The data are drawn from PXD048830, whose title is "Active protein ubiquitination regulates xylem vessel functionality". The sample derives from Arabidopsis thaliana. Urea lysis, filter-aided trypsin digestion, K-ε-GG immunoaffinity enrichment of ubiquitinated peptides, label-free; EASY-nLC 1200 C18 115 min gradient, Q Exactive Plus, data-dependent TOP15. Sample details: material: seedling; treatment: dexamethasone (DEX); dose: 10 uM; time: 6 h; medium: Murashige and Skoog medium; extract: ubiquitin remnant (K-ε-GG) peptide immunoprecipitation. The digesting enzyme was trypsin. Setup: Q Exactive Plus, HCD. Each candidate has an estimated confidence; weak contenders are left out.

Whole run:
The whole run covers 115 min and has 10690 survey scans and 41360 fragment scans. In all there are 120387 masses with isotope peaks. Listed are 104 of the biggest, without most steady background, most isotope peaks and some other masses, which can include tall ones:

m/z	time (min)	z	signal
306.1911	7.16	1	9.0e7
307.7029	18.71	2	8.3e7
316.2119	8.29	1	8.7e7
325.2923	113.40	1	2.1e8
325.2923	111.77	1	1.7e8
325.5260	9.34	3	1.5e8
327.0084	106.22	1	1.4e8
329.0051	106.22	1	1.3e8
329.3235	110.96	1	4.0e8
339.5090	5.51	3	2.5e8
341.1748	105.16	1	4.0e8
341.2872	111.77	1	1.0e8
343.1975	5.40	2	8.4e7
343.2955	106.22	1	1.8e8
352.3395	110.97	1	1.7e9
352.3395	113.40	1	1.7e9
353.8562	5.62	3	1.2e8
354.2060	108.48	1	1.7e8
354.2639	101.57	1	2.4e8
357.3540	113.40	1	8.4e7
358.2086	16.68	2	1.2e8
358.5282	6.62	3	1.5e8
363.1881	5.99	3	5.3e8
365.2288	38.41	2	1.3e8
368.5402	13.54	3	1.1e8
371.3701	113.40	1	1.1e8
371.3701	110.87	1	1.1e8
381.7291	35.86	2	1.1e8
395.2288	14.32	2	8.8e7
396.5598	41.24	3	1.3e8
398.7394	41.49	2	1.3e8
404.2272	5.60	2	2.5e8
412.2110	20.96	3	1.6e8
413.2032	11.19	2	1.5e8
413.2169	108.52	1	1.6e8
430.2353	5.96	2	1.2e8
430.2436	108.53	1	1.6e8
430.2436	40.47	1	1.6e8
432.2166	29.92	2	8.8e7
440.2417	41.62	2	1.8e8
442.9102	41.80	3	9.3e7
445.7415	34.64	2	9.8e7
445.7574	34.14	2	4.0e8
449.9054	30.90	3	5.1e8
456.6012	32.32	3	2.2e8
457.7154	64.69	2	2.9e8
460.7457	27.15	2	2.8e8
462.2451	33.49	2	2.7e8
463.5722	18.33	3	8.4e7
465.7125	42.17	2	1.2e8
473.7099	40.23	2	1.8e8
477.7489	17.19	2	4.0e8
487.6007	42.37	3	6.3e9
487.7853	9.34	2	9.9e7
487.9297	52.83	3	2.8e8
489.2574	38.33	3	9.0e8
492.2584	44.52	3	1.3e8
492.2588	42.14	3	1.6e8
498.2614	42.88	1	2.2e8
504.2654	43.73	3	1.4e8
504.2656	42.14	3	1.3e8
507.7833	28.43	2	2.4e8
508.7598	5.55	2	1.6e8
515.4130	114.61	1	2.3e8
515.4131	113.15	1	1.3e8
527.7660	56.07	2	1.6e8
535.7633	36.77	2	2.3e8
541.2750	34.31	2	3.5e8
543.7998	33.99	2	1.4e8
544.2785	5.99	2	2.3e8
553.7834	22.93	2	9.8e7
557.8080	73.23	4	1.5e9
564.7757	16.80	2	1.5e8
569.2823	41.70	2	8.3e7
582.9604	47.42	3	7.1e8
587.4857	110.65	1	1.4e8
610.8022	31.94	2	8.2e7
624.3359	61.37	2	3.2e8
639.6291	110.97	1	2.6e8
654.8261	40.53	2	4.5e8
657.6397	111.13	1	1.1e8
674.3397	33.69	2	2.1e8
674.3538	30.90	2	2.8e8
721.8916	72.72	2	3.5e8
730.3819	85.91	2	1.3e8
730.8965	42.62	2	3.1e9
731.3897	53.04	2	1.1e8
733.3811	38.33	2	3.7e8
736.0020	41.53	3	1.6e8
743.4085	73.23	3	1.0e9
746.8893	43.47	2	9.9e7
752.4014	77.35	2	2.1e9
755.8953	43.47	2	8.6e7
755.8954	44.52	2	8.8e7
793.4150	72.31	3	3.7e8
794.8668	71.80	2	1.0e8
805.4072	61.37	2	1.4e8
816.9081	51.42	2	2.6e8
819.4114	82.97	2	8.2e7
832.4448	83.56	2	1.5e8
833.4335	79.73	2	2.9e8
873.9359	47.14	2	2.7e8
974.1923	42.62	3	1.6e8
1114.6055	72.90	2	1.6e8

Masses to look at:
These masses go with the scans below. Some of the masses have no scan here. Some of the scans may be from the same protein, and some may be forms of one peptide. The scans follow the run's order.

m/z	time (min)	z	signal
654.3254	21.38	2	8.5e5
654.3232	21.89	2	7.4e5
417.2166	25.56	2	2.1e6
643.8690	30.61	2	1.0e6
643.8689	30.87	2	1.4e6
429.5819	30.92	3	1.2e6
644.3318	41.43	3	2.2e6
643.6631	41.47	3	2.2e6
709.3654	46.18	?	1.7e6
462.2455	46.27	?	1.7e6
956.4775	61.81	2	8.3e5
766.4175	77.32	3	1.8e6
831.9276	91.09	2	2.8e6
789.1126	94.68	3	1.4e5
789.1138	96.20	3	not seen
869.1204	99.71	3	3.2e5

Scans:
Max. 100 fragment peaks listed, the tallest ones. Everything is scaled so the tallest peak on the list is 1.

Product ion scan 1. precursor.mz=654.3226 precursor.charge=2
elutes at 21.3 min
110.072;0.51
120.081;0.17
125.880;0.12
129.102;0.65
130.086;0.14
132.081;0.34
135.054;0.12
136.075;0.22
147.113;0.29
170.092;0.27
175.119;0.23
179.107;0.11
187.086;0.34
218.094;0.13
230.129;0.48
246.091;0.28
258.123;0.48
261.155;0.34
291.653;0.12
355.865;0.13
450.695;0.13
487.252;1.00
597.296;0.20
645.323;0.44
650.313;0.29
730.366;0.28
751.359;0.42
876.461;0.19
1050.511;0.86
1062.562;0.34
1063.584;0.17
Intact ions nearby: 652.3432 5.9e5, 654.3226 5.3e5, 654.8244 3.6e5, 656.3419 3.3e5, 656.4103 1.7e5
Call: AWGK[+114.0429]TYPENK - very strong, 99%
Source protein: Peroxiredoxin-2B (PRXIIB, Q9XEX2) (or a close relative)
Fragment matches: y1-H2O 129.102, y1-NH3 130.086, immonium Y 136.075, y1 147.113, a2 230.129, b2 258.123, y2 261.155, y4 487.252, prec-H2O^2+ 645.323, y5 650.313, y6 751.359, y8 1050.511

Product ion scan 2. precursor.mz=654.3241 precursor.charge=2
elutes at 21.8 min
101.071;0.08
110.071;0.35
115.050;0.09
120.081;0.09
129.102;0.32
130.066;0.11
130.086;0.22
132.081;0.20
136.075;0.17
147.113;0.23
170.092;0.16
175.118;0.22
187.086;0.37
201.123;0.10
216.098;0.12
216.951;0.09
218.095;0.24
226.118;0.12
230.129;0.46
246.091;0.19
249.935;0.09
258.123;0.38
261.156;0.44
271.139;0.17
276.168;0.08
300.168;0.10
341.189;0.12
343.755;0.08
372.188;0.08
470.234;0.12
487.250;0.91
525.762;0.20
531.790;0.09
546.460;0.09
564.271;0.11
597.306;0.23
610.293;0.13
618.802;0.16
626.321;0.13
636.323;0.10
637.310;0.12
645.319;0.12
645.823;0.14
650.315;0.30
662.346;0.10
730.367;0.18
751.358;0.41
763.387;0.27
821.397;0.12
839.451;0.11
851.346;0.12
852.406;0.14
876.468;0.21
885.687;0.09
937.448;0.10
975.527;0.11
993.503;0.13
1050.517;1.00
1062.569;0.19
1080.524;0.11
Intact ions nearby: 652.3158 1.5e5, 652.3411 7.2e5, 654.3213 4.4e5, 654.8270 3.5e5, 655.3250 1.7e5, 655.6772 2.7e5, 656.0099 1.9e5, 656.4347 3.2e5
The same precursor as scan 1. The peaks in common include that scan's b2, y1, y2, y4, y5, y6 and y8.
Call: AWGK[+114.0429]TYPENK - very strong, 99%
Source protein: Peroxiredoxin-2B (PRXIIB, Q9XEX2) (or a close relative)
Fragment matches: y1-H2O 129.102, y1-NH3 130.086, immonium Y 136.075, y1 147.113, a2 230.129, b2 258.123, y2 261.156, int GK[+114.0429] 300.168, y3-H2O 372.188, y4 487.250, y8^2+ 525.762, y9-NH3^2+ 610.293, y9^2+ 618.802, prec-H2O^2+ 645.319, prec-H2O^2+ 13C 645.823, y5 650.315, y6 751.358, b6 821.397, y7 993.503, y8 1050.517

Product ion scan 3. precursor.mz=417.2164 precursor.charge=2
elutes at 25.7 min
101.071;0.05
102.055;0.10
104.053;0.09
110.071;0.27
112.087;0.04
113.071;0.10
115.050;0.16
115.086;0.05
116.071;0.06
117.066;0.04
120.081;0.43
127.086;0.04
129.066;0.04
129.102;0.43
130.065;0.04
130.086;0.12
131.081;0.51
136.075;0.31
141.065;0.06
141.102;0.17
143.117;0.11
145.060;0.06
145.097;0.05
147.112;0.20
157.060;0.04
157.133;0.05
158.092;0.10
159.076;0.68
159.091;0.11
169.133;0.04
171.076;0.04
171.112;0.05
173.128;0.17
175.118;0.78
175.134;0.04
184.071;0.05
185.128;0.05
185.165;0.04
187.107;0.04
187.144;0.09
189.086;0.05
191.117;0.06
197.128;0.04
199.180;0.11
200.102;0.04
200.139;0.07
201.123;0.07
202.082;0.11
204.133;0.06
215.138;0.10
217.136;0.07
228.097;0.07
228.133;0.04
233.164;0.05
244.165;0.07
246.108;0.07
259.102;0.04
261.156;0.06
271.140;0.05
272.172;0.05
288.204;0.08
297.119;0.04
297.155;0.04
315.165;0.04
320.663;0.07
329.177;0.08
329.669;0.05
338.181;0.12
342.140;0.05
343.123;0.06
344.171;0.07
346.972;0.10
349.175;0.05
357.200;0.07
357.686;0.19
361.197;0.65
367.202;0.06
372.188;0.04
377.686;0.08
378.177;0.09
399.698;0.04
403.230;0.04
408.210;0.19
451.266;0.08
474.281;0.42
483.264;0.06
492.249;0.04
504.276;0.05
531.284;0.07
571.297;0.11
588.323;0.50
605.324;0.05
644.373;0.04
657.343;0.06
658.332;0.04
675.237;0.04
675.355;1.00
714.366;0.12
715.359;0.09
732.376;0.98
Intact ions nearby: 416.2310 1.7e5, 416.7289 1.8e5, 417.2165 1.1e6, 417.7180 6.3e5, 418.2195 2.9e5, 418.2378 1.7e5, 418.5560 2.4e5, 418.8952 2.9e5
Call: TGSNLWR - very strong, 99%
Source protein: UDP-glycosyltransferase 85A2 (UGT85A2, Q9ZWJ3)
Fragment matches: immonium R-NH3 112.087, int GS-CO 117.066, a2 131.081, b2-H2O 141.065, int GS 145.060, y1-NH3 158.092, b2 159.076, immonium W 159.091, y1 175.118, int SN-H2O 184.071, int NL-CO 200.139, int SN 202.082, b3-H2O 228.097, int NL 228.133, b3 246.108, int GSN 259.102, int SNL-H2O 297.155, int SNL 315.165, y5-H2O^2+ 329.177, y5-NH3^2+ 329.669, y5^2+ 338.181, b4-H2O 342.140, b4-NH3 343.123, y2-NH3 344.171, y6-H2O^2+ 357.686, y2 361.197, int GSNL 372.188, prec-H2O^2+ 408.210, y3 474.281, y4-NH3 571.297, y4 588.323, y5-H2O 657.343, y5-NH3 658.332, y5 675.355, y6-H2O 714.366, y6 732.376

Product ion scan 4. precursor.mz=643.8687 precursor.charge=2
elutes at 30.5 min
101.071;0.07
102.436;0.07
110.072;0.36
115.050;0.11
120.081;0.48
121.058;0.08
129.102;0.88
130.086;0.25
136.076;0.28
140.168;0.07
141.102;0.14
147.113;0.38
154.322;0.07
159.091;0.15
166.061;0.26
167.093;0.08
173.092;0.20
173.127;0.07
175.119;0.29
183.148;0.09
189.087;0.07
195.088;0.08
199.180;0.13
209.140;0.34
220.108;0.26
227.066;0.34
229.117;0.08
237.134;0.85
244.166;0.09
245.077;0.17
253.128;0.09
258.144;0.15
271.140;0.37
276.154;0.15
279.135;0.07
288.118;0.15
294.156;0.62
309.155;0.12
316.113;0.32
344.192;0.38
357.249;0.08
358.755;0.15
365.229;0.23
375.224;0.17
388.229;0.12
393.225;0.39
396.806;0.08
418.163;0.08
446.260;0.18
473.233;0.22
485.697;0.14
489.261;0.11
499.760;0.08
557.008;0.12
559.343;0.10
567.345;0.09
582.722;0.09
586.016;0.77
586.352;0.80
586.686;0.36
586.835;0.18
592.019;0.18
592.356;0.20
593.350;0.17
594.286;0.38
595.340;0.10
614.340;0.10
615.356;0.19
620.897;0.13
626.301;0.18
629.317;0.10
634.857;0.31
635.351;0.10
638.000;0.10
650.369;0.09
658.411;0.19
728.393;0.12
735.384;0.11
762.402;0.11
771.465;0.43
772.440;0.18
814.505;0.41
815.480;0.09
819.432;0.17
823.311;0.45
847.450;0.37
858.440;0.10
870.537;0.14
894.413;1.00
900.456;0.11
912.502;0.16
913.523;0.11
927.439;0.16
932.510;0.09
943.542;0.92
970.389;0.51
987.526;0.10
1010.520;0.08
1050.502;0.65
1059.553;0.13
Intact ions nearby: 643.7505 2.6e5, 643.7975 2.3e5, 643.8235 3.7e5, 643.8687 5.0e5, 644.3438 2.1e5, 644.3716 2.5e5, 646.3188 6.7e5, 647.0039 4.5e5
Call: TK[+114.0429]EGVVLAVEK - very strong, 99%
Source protein: Proteasome subunit alpha type-5-A (PAE1, O81149) (or a close relative)
Fragment matches: y1-H2O 129.102, y1-NH3 130.086, y1 147.113, y2-H2O 258.144, y2 276.154, b2 344.192, y3 375.224, y4 446.260, b3 473.233, y5 559.343, y10^2+ 593.350, b5 629.317, prec-H2O^2+ 634.857, prec-NH3^2+ 635.351, y6 658.411, b6 728.393, y8 814.505, b8 912.502, y9 943.542

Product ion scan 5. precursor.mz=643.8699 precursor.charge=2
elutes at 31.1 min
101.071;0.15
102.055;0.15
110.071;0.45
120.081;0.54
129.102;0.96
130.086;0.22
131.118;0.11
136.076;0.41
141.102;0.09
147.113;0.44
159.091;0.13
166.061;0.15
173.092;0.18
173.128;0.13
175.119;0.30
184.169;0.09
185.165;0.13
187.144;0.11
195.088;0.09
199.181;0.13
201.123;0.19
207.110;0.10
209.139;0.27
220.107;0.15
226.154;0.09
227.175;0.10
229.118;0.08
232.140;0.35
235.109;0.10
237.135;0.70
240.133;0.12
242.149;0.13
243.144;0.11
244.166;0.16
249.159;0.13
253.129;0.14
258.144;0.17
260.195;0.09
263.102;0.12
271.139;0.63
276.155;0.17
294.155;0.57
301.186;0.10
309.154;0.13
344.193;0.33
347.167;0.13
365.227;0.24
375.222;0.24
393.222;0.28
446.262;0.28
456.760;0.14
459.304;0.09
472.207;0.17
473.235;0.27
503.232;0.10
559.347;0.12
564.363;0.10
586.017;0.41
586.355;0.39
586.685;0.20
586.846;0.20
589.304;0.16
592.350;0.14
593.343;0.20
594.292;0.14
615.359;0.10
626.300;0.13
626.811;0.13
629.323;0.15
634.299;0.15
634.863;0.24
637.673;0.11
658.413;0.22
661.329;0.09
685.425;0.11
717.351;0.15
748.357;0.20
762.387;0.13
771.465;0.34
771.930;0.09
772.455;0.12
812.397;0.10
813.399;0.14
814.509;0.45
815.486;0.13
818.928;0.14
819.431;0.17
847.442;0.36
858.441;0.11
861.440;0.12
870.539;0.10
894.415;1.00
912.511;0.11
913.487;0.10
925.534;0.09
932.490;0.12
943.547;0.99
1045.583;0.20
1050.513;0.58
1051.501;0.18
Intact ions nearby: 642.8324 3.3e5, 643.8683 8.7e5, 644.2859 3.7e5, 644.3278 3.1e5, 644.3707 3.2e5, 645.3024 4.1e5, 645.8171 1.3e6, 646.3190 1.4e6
The same precursor as scan 4. Shared peaks include scan 4's y2, y3, y4, y5, y6, y8, y9 and y10^2+.
Call: TK[+114.0429]EGVVLAVEK - very strong, 99%
Source protein: Proteasome subunit alpha type-5-A (PAE1, O81149) (or a close relative)
Fragment matches: immonium E 102.055, y1-H2O 129.102, y1-NH3 130.086, y1 147.113, y2-H2O 258.144, y2 276.155, b2 344.193, y3 375.222, y4 446.262, b8^2+ 456.760, b3 473.235, y5 559.347, y10^2+ 593.343, b5 629.323, prec-H2O^2+ 634.863, y6 658.413, y8 814.509, b8 912.511, y9-H2O 925.534, y9 943.547

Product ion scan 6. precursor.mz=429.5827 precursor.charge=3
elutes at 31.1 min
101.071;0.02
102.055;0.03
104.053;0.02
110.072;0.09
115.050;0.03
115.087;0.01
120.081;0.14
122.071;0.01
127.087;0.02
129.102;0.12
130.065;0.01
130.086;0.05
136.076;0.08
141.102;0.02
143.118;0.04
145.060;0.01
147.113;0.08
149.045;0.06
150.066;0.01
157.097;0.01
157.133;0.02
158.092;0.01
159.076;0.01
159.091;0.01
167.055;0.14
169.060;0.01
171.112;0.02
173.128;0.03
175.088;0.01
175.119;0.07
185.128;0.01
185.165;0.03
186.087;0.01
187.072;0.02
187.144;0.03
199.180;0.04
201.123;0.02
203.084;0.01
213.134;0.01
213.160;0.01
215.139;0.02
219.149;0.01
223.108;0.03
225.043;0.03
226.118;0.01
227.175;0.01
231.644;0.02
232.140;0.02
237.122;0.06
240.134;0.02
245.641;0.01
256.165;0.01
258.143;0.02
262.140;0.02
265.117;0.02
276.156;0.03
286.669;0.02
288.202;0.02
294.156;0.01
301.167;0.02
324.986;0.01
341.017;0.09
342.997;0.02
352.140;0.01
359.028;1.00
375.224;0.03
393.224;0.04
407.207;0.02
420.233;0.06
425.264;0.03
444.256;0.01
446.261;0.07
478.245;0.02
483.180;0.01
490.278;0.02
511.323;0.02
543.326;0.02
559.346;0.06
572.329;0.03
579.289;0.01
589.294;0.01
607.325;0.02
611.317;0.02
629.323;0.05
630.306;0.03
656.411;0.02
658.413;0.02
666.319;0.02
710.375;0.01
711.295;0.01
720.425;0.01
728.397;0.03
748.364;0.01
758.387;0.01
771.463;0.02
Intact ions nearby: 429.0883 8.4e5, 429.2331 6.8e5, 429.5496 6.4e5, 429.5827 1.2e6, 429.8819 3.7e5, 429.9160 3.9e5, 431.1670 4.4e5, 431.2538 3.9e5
Same neutral mass as scan 5, in a different charge state and at about the same time. Shared peaks include scan 5's b5, y1, y2, y3, y4, y5 and y6.
Call: TK[+114.0429]EGVVLAVEK - strong, 90%
Source protein: Proteasome subunit alpha type-5-A (PAE1, O81149) (or a close relative)
Fragment matches: immonium E 102.055, y1-H2O 129.102, y1-NH3 130.086, y1 147.113, b3^2+ 237.122, y2-H2O 258.143, y2 276.156, y3 375.224, y4 446.261, y5 559.346, b5-H2O 611.317, b5 629.323, y6 658.413, b6-H2O 710.375, b6 728.397

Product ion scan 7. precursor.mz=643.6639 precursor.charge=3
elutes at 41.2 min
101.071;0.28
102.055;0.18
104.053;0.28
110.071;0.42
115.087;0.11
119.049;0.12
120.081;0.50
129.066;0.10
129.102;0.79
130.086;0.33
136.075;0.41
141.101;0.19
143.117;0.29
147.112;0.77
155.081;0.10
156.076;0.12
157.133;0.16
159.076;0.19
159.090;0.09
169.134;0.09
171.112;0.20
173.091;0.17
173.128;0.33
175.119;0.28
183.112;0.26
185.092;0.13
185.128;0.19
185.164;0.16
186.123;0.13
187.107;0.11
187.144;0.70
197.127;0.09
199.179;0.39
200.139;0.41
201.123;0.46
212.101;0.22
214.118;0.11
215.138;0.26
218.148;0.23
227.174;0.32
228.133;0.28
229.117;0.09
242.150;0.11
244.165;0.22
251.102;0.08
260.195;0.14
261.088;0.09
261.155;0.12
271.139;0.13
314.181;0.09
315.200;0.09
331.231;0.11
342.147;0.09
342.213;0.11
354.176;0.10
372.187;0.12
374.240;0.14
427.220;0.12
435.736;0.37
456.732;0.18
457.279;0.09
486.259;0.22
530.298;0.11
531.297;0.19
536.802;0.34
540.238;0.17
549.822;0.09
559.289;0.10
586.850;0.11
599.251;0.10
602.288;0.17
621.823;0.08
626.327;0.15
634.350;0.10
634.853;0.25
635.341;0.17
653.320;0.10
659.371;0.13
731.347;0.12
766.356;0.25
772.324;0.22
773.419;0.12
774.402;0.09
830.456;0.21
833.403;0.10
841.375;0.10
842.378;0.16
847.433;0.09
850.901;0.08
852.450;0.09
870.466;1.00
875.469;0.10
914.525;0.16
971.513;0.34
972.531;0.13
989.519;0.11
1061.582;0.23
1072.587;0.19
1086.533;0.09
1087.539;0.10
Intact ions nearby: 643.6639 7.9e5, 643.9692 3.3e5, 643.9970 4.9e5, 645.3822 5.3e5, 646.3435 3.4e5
Call: QVMEEK[+114.0429]VTPNNVDIAK - very strong, 99%
Source protein: Proteasome subunit alpha type-5-A (PAE1, O81149) (or a close relative)
Fragment matches: a1 101.071, immonium E 102.055, immonium M 104.053, y1-H2O 129.102, y1-NH3 130.086, y1 147.112, a2 200.139, y2-NH3 201.123, y2 218.148, b2 228.133, y3 331.231, b3-NH3 342.147, y8-NH3^2+ 427.220, y8^2+ 435.736, y9^2+ 486.259, int PNNVD 540.238, b5-H2O 599.251, int PNNVDI 653.320, y6 659.371, y7 773.419, y8-H2O 852.450, y8 870.466, y9 971.513

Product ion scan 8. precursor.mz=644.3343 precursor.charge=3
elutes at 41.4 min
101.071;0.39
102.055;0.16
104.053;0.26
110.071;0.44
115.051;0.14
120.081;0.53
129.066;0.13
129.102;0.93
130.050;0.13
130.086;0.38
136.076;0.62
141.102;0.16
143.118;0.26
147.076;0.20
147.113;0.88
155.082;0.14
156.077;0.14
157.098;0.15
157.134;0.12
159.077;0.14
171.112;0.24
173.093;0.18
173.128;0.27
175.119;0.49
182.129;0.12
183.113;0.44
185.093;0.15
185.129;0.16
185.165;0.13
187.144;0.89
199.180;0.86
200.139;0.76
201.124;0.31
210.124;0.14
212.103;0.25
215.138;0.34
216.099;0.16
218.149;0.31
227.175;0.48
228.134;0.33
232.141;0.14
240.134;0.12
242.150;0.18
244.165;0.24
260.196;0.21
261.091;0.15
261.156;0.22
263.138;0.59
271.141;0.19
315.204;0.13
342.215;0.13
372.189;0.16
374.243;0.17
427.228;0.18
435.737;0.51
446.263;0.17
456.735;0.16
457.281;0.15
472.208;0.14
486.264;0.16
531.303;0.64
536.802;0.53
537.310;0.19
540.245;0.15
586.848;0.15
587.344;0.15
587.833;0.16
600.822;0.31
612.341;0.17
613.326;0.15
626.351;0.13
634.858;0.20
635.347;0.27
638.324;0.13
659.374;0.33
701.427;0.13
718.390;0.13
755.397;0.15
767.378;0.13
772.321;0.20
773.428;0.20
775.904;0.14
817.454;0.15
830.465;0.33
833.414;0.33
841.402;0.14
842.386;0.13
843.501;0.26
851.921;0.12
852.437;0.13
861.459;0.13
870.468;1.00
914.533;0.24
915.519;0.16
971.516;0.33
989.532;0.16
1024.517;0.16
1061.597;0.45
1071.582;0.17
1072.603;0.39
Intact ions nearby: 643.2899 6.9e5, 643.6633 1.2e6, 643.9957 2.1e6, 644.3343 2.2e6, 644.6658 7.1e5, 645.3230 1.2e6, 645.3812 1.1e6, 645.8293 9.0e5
Call: QVMEEK[+114.0429]VTPNNVDIAK selected as M+2 - very strong, 99%
Source protein: Proteasome subunit alpha type-5-A (PAE1, O81149) (or a close relative)
Fragment matches: a1 101.071, immonium E 102.055, immonium M 104.053, y1-H2O 129.102, y1-NH3 130.086, y1 147.113, a2 200.139, y2-NH3 201.124, b2-H2O 210.124, y2 218.149, b2 228.134, y8-NH3^2+ 427.228, y8^2+ 435.737, y4 446.263, y9^2+ 486.264, y6 659.374, y7-H2O 755.397, y7 773.428, b6-H2O 841.402, y8 870.468, y9 971.516

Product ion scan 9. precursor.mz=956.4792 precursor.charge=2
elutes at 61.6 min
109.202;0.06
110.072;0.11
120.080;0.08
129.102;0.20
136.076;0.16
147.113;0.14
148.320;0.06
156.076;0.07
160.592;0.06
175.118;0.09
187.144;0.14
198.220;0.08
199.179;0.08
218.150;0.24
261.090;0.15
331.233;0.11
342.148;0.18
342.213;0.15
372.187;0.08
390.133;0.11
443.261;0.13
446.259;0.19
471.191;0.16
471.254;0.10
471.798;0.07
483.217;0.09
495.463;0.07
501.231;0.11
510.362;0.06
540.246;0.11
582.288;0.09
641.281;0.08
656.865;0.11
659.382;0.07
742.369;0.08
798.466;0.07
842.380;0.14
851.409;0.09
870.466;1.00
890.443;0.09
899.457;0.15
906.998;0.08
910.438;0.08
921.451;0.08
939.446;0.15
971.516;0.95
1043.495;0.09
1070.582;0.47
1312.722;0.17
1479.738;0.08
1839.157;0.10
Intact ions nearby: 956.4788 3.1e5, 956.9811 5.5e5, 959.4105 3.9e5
Compared with scan 7, the neutral mass is about 17.03 Da lighter. Recurring here: that scan's y1, y2, y3, y8 and y9.
Call: [-17.0265]-QVMEEK[+114.0429]VTPNNVDIAK - very strong, 99%
Source protein: Proteasome subunit alpha type-5-A (PAE1, O81149) (or a close relative)
Fragment matches: y1-H2O 129.102, y1 147.113, y2 218.150, int ME 261.090, y3 331.233, b3 342.148, int K[+114.0429]V 342.213, int EK[+114.0429] 372.187, int MEE 390.133, int K[+114.0429]VT 443.261, y4 446.259, b4 471.191, int EK[+114.0429]V 471.254, int EEK[+114.0429]-H2O 483.217, int EEK[+114.0429] 501.231, y11^2+ 656.865, y8 870.466, y9 971.516, y10 1070.582, y11 1312.722

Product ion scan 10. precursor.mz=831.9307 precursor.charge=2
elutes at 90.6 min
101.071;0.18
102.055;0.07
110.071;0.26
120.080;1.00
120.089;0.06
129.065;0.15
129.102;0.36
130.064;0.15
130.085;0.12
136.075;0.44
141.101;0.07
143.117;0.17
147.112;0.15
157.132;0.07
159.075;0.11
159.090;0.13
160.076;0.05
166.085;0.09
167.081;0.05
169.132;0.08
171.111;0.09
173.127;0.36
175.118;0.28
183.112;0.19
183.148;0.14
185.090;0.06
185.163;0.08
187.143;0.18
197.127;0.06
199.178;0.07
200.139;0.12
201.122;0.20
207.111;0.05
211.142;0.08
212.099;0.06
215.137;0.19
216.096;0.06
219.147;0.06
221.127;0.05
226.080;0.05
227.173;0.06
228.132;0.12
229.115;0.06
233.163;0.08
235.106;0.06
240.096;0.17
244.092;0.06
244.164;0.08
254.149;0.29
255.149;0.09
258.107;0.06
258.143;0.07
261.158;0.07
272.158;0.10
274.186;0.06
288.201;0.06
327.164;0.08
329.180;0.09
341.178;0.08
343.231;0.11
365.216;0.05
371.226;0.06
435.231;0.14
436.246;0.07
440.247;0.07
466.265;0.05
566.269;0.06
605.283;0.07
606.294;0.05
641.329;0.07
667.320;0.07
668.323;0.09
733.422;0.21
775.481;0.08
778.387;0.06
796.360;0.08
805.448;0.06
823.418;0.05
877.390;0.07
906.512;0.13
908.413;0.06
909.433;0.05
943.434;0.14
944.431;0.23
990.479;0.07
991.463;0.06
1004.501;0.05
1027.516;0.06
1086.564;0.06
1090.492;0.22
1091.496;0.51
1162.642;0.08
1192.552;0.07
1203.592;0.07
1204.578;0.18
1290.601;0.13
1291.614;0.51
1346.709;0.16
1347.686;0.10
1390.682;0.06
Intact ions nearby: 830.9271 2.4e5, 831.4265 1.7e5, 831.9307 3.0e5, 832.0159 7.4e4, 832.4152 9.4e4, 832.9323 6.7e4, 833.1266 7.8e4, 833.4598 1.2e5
Call: TTNPDDIMLNFIIR - weak, 55%
Source protein: UDP-glycosyltransferase 85A2 (UGT85A2, Q9ZWJ3), if the peptide is right
Fragment matches: immonium F 120.080, y1 175.118, b2-H2O 185.090, y2 288.201, y6 775.481, prec-NH3^2+ 823.418, y7 906.512, y11 1346.709
Probably mixed in: ISAVSIFFETMPYR (2+), giving b2 201.122, b3 272.158, b4 371.226, y3 435.231, y4 566.269, y5 667.320, y6 796.360, y7 943.434, y8 1090.492

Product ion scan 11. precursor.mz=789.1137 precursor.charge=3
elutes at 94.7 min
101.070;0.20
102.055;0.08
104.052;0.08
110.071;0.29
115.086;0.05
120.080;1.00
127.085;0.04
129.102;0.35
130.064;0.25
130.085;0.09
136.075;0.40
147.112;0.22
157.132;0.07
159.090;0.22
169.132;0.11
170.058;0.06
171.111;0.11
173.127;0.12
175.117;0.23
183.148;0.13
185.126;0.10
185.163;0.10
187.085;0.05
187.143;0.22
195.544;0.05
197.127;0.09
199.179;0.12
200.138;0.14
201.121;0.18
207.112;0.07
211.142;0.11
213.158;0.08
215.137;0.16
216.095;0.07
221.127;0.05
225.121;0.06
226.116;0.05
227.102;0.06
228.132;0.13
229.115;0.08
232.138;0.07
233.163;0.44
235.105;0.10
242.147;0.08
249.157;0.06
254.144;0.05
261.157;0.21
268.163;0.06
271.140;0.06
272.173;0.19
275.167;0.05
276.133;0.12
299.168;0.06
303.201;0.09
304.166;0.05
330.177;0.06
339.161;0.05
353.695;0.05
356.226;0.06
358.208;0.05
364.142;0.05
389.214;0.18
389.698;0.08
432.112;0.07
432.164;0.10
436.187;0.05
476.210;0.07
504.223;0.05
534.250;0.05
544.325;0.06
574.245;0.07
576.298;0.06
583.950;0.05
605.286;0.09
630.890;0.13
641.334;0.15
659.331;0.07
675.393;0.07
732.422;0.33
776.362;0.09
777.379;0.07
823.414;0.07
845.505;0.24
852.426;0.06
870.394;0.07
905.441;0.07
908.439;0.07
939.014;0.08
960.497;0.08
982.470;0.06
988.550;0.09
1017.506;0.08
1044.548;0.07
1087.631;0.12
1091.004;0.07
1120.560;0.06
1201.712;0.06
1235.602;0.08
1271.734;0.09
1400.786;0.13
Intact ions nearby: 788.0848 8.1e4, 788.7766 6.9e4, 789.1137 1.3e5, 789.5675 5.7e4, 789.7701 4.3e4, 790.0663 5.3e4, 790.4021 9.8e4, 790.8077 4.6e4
Call: LFQVEYAIEAIK[+114.0429]LGSTAIGVK selected as M+1 - very strong, 99%
Source protein: Proteasome subunit alpha type-5-A (PAE1, O81149) (or a close relative)
Fragment matches: immonium Q 101.070, immonium E 102.055, immonium F 120.080, y1-H2O 129.102, y1-NH3 130.085, immonium Y 136.075, y1 147.112, a2 233.163, int AIG 242.147, b2 261.157, y3 303.201, y8-NH3^2+ 358.208, b3 389.214, y10^2+ 544.325, y7 675.393, y8 732.422, y9 845.505, y17^2+ 939.014, y18^2+ 988.550, y10 1087.631, y12 1271.734, y13 1400.786

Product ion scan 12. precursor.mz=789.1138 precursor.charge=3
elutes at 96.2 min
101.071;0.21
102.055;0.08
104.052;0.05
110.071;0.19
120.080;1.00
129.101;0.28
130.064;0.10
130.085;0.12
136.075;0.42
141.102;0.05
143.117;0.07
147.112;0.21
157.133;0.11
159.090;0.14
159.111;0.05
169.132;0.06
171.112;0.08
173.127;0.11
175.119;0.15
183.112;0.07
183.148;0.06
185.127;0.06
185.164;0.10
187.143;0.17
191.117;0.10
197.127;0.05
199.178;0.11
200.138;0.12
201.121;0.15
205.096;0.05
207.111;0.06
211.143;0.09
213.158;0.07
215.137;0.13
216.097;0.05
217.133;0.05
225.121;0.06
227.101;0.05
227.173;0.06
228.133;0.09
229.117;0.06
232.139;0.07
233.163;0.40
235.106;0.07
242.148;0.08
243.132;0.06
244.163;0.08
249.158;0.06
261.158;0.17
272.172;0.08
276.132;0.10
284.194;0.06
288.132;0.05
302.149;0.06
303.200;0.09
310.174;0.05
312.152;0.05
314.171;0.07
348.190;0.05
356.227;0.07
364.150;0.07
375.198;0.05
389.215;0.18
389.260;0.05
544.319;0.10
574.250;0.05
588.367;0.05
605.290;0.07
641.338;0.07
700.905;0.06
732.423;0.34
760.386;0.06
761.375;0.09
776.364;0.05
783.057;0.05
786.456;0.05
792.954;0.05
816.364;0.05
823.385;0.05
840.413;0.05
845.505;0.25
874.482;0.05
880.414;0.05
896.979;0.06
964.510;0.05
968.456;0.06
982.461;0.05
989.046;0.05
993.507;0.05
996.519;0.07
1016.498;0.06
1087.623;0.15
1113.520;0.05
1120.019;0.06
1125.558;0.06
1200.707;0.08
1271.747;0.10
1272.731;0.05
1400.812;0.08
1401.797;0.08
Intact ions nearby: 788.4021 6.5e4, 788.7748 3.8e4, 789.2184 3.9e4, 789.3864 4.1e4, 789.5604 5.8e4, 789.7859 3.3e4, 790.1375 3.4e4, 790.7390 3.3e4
Call: LFQVEYAIEAIK[+114.0429]LGSTAIGVK selected as M+1 - very strong, 99%
Source protein: Proteasome subunit alpha type-5-A (PAE1, O81149) (or a close relative)
Fragment matches: immonium Q 101.071, immonium E 102.055, immonium F 120.080, y1-H2O 129.101, y1-NH3 130.085, immonium Y 136.075, y1 147.112, a2 233.163, int AIG 242.148, y5^2+ 244.163, b2 261.158, y3 303.200, int AIE 314.171, int YAI 348.190, int EYA 364.150, int FQV 375.198, b3 389.215, y10^2+ 544.319, y6 588.367, y13^2+ 700.905, y8 732.423, y15^2+ 792.954, y9 845.505, y16^2+ 874.482, b8 964.510, y10 1087.623, y11 1200.707, y12 1271.747, y13 1400.812

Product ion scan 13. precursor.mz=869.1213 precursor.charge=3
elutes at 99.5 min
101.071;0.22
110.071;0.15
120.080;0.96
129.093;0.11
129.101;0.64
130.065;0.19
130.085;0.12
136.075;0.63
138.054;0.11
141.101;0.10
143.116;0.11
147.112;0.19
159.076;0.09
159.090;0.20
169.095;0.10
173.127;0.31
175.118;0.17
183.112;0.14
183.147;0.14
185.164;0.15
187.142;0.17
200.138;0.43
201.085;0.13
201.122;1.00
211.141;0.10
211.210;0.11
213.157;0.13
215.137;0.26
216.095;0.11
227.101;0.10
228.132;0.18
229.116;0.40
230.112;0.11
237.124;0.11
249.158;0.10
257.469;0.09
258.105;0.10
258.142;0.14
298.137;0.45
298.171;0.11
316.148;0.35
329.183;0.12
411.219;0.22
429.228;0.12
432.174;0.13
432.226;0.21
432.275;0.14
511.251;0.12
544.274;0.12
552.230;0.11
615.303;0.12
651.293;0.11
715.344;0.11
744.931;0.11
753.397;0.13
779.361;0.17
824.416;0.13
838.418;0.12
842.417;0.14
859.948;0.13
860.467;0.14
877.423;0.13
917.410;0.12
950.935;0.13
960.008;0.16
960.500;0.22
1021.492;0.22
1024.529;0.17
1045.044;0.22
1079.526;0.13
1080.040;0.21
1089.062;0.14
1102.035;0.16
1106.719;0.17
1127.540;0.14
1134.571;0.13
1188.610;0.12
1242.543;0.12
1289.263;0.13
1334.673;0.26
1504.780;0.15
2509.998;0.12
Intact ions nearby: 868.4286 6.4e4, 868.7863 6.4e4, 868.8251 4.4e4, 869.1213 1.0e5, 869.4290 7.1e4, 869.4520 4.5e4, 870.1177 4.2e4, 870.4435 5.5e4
Call: DLSLQEAETIAVSILK[+114.0429]QVM[+15.9949]EEK selected as M+1 - very strong, 99%
Source protein: Proteasome subunit alpha type-5-A (PAE1, O81149)
Fragment matches: immonium Q 101.071, y1-H2O 129.101, y2-NH3^2+ 130.065, y1-NH3 130.085, y1 147.112, a2 201.122, b2 229.116, y2-H2O 258.142, b3-H2O 298.137, b3 316.148, b4-H2O 411.219, b4 429.228, y7^2+ 511.251, y4 552.230, y5 651.293, y6 779.361, y14^2+ 859.948, y16^2+ 960.008, y7 1021.492, y17^2+ 1024.529, y18-H2O^2+ 1079.526, y18-NH3^2+ 1080.040, y8 1134.571, y20^2+ 1188.610, y10 1334.673, y12 1504.780

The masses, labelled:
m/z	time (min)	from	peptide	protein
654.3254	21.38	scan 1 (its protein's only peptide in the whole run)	AWGK[+114.0429]TYPENK	PRXIIB (or a close relative) (rests on one peptide)
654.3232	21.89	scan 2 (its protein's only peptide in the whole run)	AWGK[+114.0429]TYPENK	PRXIIB (or a close relative) (rests on one peptide)
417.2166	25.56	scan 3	TGSNLWR	UGT85A2
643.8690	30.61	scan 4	TK[+114.0429]EGVVLAVEK	PAE1 (or a close relative)
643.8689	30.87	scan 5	TK[+114.0429]EGVVLAVEK	PAE1 (or a close relative)
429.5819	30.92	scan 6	TK[+114.0429]EGVVLAVEK	PAE1 (or a close relative)
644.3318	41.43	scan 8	QVMEEK[+114.0429]VTPNNVDIAK selected as M+2	PAE1 (or a close relative)
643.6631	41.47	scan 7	QVMEEK[+114.0429]VTPNNVDIAK	PAE1 (or a close relative)
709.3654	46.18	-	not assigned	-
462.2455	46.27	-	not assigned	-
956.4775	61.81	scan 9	[-17.0265]-QVMEEK[+114.0429]VTPNNVDIAK	PAE1 (or a close relative)
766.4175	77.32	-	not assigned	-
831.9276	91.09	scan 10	TTNPDDIMLNFIIR (uncertain)	UGT85A2, if the peptide is right
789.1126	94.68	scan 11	LFQVEYAIEAIK[+114.0429]LGSTAIGVK selected as M+1	PAE1 (or a close relative)
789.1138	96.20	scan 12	LFQVEYAIEAIK[+114.0429]LGSTAIGVK selected as M+1	PAE1 (or a close relative)
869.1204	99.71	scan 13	DLSLQEAETIAVSILK[+114.0429]QVM[+15.9949]EEK selected as M+1	PAE1

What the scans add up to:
- Scans 4, 5, 6, 7, 8, 9, 11, 12 and 13: 4 peptides of Proteasome subunit alpha type-5-A (PAE1, O81149). These scans cover residues 21-52 and 186-217 of its 237 residues. 3 of the peptides could also come from a close relative.